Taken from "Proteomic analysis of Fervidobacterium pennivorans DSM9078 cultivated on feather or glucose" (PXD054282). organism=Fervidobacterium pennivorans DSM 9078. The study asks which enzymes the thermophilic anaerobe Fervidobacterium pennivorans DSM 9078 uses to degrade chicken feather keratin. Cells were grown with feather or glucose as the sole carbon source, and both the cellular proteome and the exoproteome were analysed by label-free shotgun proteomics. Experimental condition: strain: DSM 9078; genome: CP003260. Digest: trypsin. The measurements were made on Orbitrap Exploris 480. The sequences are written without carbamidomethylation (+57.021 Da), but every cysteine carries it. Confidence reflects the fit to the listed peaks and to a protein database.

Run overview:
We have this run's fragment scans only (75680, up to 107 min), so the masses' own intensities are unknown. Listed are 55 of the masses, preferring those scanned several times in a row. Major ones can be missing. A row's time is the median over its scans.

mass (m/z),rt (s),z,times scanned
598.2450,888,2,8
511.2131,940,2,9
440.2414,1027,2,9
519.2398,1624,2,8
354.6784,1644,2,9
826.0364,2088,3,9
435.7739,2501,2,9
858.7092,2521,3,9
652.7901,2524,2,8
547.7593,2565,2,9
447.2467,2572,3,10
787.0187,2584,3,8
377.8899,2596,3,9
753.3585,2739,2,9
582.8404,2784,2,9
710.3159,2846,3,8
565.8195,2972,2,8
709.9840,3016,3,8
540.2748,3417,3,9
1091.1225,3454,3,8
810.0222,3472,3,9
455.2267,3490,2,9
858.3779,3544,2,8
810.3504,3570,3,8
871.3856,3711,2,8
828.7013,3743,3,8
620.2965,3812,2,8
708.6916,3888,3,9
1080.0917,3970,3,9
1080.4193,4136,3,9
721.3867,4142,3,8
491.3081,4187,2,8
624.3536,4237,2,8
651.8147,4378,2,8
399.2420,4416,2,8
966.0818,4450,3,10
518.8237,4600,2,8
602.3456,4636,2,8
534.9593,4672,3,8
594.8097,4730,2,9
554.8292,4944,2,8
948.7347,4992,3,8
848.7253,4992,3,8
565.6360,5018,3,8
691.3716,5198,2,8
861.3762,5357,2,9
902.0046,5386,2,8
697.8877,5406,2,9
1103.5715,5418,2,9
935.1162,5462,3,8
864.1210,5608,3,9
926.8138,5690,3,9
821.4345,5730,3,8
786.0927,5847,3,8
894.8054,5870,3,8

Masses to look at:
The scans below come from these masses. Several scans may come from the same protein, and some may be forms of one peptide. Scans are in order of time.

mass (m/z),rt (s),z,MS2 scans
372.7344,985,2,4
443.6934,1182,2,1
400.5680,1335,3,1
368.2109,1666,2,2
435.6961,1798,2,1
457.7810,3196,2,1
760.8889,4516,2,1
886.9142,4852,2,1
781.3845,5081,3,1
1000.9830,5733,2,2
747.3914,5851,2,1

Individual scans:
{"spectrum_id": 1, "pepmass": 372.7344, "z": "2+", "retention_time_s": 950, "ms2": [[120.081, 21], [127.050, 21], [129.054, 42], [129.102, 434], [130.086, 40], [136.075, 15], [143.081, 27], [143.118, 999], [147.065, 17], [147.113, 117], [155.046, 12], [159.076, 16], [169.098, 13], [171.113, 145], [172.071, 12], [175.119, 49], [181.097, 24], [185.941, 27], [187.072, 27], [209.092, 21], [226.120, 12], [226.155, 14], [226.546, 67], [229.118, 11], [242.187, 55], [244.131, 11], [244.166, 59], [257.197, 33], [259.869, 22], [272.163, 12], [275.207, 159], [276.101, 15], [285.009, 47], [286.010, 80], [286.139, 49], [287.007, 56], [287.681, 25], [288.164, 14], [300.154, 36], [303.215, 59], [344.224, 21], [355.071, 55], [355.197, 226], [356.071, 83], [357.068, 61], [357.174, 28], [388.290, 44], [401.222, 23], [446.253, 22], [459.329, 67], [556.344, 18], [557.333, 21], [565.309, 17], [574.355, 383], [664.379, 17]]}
Fragment assignments:
143.118	a2
129.102	y1-H2O
574.355	y5
275.207	y2
171.113	b2
147.113	y1
459.329	y4
242.187	int(IK)
286.139	b3
388.290	y3
130.086	y1-NH3
300.154	int(IDA)
257.197	y2-H2O
357.174	b4
187.072	int(DA)
287.681	y5(2+)
344.224	y6(2+)
557.333	y5-NH3
556.344	y5-H2O
159.076	int(DA-CO)
229.118	int(ID)
Possible peptides: {"GIDAIKK": 0.99}
Protein: Amidohydrolase (Ferpe_0319, H9UAB7)

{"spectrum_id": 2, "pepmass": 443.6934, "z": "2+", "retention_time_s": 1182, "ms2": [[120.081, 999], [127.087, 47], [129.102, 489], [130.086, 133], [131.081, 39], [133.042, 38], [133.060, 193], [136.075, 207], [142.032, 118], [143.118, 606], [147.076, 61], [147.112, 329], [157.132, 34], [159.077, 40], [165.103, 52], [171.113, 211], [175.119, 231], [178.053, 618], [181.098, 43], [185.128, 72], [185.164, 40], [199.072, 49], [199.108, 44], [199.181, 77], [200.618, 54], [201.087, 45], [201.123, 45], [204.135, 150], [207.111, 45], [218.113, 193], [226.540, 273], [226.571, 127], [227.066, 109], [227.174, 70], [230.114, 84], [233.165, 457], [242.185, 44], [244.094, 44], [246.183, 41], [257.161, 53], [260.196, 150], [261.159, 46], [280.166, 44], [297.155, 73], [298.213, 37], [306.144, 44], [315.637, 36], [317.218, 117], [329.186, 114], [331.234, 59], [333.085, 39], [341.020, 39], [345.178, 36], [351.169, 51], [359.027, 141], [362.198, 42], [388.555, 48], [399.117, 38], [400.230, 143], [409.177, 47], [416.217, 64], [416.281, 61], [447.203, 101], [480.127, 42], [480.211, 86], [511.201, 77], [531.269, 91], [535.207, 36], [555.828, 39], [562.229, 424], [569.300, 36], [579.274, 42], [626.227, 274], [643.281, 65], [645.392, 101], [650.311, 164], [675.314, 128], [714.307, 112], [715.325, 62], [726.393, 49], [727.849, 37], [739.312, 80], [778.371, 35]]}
Fragment assignments:
120.081	imm. F
129.102	y1-H2O
233.165	a2
562.229	y5-CH4SO
147.112	y1
626.227	y5
130.086	y1-NH3
675.314	y6-CH4SO
447.203	y4-CH4SO
739.312	y6
511.201	y4
351.169	y3
261.159	b2
333.085	int(DCG)
133.042	imm. C(cam)
Possible peptides: {"FIDCGM(+15.99)K": 0.98}
Protein: Amidohydrolase (Ferpe_0319, H9UAB7)

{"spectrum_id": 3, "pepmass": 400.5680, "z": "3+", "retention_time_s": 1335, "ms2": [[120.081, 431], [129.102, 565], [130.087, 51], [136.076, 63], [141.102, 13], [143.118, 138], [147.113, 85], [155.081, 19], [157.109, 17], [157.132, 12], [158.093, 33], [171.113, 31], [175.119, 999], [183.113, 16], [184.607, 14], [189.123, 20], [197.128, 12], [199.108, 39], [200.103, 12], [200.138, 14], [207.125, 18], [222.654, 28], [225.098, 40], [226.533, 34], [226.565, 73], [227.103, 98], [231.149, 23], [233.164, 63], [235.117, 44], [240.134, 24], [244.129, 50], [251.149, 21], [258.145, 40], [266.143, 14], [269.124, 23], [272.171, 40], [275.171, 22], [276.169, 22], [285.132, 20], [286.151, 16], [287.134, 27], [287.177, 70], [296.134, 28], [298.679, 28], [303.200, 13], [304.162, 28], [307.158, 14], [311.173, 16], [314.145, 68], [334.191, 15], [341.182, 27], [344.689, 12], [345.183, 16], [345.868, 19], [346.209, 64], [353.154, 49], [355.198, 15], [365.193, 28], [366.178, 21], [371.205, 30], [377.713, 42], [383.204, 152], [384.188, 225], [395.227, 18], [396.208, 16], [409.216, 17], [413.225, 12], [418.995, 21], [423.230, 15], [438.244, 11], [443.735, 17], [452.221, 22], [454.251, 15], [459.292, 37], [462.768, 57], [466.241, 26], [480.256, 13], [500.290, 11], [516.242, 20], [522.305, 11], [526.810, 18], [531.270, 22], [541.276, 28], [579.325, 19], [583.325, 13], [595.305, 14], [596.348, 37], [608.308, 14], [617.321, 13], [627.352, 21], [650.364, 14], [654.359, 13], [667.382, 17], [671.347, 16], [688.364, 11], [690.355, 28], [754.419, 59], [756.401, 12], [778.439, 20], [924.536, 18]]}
Fragment assignments:
129.102	y1-H2O
120.081	imm. F
147.113	y1
346.209	y3
754.419	y7
462.768	y9(2+)
130.087	y1-NH3
377.713	y7(2+)
258.145	y2-NH3
459.292	y4
596.348	y5
158.093	b3-H2O(2+)
371.205	b7(2+)
298.679	y5(2+)
296.134	int(SAH)
275.171	y2
276.169	b2
579.325	y5-NH3
526.810	y10(2+)
924.536	y9
667.382	y6
409.216	int(LSAH)
334.191	y6(2+)
454.251	y9-NH3(2+)
650.364	y6-NH3
Possible peptides: {"FKGLSAHIAQK": 0.99}
Protein: Amidohydrolase (Ferpe_0319, H9UAB7)

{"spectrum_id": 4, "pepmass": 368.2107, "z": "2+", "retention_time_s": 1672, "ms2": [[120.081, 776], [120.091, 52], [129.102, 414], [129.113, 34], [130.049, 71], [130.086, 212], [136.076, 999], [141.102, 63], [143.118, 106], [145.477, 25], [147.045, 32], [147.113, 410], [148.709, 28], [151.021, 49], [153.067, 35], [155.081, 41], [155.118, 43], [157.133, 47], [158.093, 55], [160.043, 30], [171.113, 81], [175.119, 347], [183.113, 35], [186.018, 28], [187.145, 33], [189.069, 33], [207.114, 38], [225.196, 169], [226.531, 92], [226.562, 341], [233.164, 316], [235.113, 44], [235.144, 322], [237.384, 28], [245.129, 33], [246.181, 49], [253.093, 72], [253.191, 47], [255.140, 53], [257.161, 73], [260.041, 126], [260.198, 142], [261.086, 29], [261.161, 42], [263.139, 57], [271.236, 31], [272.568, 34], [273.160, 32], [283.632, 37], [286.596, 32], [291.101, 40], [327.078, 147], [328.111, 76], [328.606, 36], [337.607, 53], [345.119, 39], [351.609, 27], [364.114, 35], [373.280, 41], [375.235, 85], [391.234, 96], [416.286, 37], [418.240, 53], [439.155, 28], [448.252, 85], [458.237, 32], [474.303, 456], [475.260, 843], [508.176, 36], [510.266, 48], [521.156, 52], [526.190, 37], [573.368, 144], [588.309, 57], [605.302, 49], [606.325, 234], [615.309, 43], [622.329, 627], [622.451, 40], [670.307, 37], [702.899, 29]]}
Fragment assignments:
475.260	y5
120.081	imm. F
622.329	y6
175.119	y1
233.164	a2
257.161	y2-NH3
158.093	y1-NH3
418.240	y4
605.302	y6-NH3
261.161	b2
129.113	imm. R
458.237	y5-NH3
Possible peptides: {"IFGGSVR": 0.90}
Protein: Amidohydrolase (Ferpe_0319, H9UAB7)

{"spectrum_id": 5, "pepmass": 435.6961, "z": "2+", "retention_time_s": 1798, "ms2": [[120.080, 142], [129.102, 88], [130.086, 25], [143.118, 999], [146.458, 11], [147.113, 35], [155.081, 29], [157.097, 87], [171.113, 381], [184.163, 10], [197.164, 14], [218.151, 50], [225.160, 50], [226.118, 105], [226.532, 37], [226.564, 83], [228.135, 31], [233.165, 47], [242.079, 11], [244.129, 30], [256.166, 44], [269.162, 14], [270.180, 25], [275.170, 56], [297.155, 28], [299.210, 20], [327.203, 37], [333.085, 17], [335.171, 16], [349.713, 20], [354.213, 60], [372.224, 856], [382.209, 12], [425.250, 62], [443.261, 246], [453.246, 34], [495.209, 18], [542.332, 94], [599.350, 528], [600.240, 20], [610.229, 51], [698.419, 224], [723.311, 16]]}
Relative to scan 2, this peptide measures about 15.99 Da lighter. The peaks in common include scan 2's y1. Moved by the same mass: that scan's y3 to 335.171, y4 to 495.209, y5 to 610.229, y6 to 723.311.
Fragment assignments:
120.080	imm. F
129.102	y1-H2O
610.229	y5
233.165	a2
147.113	y1
130.086	y1-NH3
495.209	y4
335.171	y3
723.311	y6
Possible peptides: {"FIDCGMK": 0.90}
Protein: Amidohydrolase (Ferpe_0319, H9UAB7)

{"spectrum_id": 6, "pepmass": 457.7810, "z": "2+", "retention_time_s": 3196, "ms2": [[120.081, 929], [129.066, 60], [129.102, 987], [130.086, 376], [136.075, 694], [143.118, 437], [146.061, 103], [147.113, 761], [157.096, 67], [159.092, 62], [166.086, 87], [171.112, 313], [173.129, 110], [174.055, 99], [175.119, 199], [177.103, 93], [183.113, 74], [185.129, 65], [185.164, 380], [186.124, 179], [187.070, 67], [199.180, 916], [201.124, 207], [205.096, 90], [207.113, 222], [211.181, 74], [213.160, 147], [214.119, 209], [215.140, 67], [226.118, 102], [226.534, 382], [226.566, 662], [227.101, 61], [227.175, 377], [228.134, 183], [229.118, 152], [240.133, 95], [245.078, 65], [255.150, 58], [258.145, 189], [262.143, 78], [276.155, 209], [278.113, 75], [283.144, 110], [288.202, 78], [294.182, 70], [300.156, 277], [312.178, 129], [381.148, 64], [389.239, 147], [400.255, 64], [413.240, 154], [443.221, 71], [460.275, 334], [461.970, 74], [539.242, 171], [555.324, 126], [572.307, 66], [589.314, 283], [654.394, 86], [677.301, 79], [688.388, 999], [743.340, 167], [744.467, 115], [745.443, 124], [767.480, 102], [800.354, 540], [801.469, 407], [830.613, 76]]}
Fragment assignments:
688.388	y6
129.102	y1-H2O
199.180	a2
147.113	y1
801.469	y7
227.175	b2
130.086	y1-NH3
460.275	y4
589.314	y5
300.156	int(VEA)
276.155	y2
258.145	y2-H2O
413.240	int(LVEA)
389.239	y3
Possible peptides: {"ILVEALEK": 0.99}
Protein: Amidohydrolase (Ferpe_0319, H9UAB7)

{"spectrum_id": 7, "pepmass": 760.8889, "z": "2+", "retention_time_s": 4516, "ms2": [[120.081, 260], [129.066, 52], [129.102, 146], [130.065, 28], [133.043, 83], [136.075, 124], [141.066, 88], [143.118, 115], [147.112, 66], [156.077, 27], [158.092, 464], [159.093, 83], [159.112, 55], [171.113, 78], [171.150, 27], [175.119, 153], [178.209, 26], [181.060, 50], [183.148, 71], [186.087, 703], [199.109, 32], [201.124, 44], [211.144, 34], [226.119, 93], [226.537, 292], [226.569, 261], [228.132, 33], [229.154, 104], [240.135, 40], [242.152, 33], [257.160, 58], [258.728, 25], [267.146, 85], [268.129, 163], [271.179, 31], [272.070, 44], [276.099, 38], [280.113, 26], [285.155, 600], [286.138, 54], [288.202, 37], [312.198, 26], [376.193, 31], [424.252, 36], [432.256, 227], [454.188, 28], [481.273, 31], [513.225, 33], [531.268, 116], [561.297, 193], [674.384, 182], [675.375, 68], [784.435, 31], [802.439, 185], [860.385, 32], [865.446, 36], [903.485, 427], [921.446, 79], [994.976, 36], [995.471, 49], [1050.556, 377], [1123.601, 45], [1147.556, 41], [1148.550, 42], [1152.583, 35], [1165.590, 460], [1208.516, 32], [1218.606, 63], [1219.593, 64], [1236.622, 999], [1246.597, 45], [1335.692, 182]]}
Fragment assignments:
1236.622	y11
186.087	b2
285.155	b3
158.092	a2
1165.590	y10
903.485	y8
1050.556	y9
120.081	imm. F
432.256	y4
561.297	y5
802.439	y7
1335.692	y12
674.384	y6
268.129	b3-NH3
175.119	y1
143.118	int(AV-CO)
267.146	b3-H2O
171.113	int(AV)
1219.593	y11-NH3
1218.606	y11-H2O
257.160	a3
286.138	int(VAD)
201.124	int(SI)
1148.550	y10-NH3
288.202	y2
784.435	y7-H2O
271.179	y2-NH3
454.188	b5-NH3
Possible peptides: {"NAVADFTQIEGSIR": 0.99}
Protein: Amidohydrolase (Ferpe_0319, H9UAB7)

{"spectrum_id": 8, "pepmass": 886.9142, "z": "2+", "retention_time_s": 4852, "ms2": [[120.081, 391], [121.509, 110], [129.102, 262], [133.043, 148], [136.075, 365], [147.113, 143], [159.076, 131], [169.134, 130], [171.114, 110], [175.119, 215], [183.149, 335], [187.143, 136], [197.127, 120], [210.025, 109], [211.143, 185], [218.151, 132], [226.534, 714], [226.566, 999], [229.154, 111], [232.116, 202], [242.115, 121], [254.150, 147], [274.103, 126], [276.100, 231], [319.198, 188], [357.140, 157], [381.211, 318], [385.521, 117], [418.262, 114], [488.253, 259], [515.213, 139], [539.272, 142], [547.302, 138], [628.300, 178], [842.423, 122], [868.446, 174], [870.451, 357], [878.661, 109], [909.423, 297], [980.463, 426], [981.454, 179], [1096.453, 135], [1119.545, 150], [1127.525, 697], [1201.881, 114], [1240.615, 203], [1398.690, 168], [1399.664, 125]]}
Fragment assignments:
1127.525	y10
980.463	y9
120.081	imm. F
909.423	y8
129.102	y1-H2O
1240.615	y11
319.198	y3
628.300	b7-H2O
1398.690	y13
357.140	b4-H2O
133.043	imm. C(cam)
147.113	y1
515.213	b6-H2O
547.302	y5
218.151	y2
159.076	b2
274.103	int(TDG)
242.115	b3-H2O
418.262	y4
Possible peptides: {"ASTDGTLFACAMEVTAK": 0.99}
Protein: Amidohydrolase (Ferpe_0319, H9UAB7)

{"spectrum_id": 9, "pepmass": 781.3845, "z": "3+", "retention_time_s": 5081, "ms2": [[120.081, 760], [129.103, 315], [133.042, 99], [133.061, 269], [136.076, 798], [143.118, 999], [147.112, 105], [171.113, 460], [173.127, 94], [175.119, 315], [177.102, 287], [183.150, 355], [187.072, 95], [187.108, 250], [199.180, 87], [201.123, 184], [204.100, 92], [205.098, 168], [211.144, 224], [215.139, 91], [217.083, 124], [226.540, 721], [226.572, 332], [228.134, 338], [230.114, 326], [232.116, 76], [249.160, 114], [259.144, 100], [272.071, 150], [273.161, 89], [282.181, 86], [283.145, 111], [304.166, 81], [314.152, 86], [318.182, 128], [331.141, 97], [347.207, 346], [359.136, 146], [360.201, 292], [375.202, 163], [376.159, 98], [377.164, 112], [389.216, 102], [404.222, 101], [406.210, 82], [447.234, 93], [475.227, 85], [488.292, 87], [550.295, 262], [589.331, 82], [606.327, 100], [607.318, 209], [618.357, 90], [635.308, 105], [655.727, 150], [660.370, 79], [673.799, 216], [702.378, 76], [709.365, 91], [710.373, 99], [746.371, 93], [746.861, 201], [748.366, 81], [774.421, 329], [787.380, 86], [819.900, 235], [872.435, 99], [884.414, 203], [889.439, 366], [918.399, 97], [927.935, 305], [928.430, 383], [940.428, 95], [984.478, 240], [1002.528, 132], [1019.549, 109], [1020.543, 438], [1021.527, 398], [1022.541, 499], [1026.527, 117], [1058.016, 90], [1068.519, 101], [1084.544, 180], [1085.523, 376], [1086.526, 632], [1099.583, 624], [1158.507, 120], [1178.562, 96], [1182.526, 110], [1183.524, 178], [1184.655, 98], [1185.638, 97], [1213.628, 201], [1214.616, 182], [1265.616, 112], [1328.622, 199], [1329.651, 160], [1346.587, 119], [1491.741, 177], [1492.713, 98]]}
Fragment assignments:
143.118	a2
136.076	imm. Y
120.081	imm. F
1086.526	y19(2+)
1099.583	y10
171.113	b2
928.430	y16(2+) 13C
889.439	y8
183.150	int(PI-CO)
347.207	a4
228.134	b3
774.421	y7
175.119	y1
927.935	y16(2+)
360.201	y3
177.102	int(GF-CO)
550.295	y10(2+)
984.478	y17(2+)
819.900	y14(2+)
211.144	int(PI)
607.318	y11(2+)
884.414	y15(2+)
1213.628	y11
201.123	int(LS)
1491.741	y13
205.098	int(GF)
375.202	b4
1002.528	y9
318.182	int(GFL)
217.083	int(SE)
872.435	y8-NH3
173.127	int(LS-CO)
746.371	y13(2+)
1058.016	y18(2+)
488.292	b5
589.331	y5
304.166	int(VGF)
660.370	y6
Possible peptides: {"AVGFLSEFYDNPIDNATKGQR": 0.99}
Protein: Amidohydrolase (Ferpe_0319, H9UAB7)

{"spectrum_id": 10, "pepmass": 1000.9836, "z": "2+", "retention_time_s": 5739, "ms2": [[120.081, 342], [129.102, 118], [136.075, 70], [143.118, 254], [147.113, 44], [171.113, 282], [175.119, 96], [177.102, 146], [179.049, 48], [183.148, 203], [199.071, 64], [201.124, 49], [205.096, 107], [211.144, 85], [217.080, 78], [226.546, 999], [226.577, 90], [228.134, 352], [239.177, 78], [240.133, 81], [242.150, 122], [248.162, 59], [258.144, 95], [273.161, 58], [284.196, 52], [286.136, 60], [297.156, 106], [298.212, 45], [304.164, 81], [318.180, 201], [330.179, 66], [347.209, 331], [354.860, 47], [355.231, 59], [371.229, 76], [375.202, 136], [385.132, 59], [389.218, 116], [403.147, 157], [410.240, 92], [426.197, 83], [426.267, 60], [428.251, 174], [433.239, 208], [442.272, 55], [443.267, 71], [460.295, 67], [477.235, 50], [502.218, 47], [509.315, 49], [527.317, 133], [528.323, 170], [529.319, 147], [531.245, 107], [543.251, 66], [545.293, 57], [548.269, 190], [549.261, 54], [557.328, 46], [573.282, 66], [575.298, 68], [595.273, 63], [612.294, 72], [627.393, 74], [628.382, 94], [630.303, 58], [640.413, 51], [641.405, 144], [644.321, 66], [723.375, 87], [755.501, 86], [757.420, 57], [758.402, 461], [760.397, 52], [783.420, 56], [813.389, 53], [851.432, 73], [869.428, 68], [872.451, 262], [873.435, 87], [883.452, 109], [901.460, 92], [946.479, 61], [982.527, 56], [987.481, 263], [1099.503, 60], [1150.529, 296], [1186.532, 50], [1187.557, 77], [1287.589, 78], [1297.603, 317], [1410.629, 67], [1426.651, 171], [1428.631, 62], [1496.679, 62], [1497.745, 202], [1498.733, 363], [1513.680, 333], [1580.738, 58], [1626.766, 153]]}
Relative to scan 9, this peptide measures about 341.18 Da lighter. The peaks in common include scan 9's b2, b3 and b4. Moved by the same mass: that scan's y7 to 433.239 (y4 here), y8 to 548.269 (y5 here), y10 to 758.402 (y7 here), y11 to 872.451 (y8 here).
Fragment assignments:
758.402	y7
228.134	b3
120.081	imm. F
1513.680	y13
347.209	a4
1297.603	y11
1150.529	y10
171.113	b2
987.481	y9
872.451	y8
143.118	a2
433.239	y4
318.180	int(GFL)
548.269	y5
1426.651	y12
1626.766	y14
375.202	b4
129.102	y1-H2O
531.245	y5-NH3
304.164	int(VGF)
851.432	b8
612.294	int(PIDNAT)
136.075	imm. Y
644.321	y6-NH3
248.162	y2
477.235	int(FLSE)
147.113	y1
Possible peptides: {"AVGFLSEFYDNPIDNATK": 0.99}
Protein: Amidohydrolase (Ferpe_0319, H9UAB7)

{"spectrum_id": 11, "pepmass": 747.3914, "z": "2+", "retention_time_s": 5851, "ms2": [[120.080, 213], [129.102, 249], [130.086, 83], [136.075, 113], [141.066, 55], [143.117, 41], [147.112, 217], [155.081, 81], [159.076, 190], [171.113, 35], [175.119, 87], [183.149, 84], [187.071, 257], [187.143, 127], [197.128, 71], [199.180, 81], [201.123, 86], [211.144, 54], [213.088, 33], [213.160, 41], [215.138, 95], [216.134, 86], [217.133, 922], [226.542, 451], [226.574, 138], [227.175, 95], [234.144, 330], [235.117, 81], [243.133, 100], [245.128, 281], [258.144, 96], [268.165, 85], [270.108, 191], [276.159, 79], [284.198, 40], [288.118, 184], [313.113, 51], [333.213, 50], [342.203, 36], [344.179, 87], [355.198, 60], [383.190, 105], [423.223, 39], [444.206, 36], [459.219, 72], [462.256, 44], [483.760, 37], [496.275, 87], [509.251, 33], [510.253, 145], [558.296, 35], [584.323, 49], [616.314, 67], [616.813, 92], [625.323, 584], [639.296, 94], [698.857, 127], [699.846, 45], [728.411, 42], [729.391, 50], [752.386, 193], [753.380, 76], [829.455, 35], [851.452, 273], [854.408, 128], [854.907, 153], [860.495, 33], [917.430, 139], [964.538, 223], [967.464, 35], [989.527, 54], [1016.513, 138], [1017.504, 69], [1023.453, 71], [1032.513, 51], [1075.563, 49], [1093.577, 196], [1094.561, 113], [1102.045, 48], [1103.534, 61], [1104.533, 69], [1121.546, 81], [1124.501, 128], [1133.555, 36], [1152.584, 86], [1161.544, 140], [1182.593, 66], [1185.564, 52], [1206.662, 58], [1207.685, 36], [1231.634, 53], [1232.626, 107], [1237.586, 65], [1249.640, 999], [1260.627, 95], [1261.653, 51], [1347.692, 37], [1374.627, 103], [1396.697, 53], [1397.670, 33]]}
Fragment assignments:
625.323	b6-H2O
851.452	y7
187.071	b2
129.102	y1-H2O
964.538	y8
147.112	y1
120.080	imm. F
1093.577	y9
752.386	y6
270.108	b3-H2O
159.076	a2
288.118	b3
510.253	y4
383.190	b4-H2O
258.144	y2-H2O
639.296	y5
344.179	int(ETL)
130.086	y1-NH3
276.159	y2
1206.662	y10
1075.563	y9-H2O
423.223	y3
1347.692	b12
342.203	int(EIV)
Possible peptides: {"GETLEIVLESFEK": 0.99}
Protein: Amidohydrolase (Ferpe_0319, H9UAB7)

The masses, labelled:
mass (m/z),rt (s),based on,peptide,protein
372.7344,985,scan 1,GIDAIKK,Amidohydrolase (H9UAB7)
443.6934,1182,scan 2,FIDCGM(+15.99)K,Amidohydrolase (H9UAB7)
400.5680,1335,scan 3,FKGLSAHIAQK,Amidohydrolase (H9UAB7)
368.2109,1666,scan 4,IFGGSVR,Amidohydrolase (H9UAB7)
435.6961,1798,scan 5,FIDCGMK,Amidohydrolase (H9UAB7)
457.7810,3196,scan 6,ILVEALEK,Amidohydrolase (H9UAB7)
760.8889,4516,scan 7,NAVADFTQIEGSIR,Amidohydrolase (H9UAB7)
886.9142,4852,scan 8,ASTDGTLFACAMEVTAK,Amidohydrolase (H9UAB7)
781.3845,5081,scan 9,AVGFLSEFYDNPIDNATKGQR,Amidohydrolase (H9UAB7)
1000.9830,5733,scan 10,AVGFLSEFYDNPIDNATK,Amidohydrolase (H9UAB7)
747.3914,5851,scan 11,GETLEIVLESFEK,Amidohydrolase (H9UAB7)

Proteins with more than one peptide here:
- Scans 1, 2, 3, 4, 5, 6, 7, 8, 9, 10 and 11: 10 peptides of Amidohydrolase (Ferpe_0319, H9UAB7). These scans cover residues 33-40, 166-193, 196-223, 231-264 and 306-312 of its 373 residues.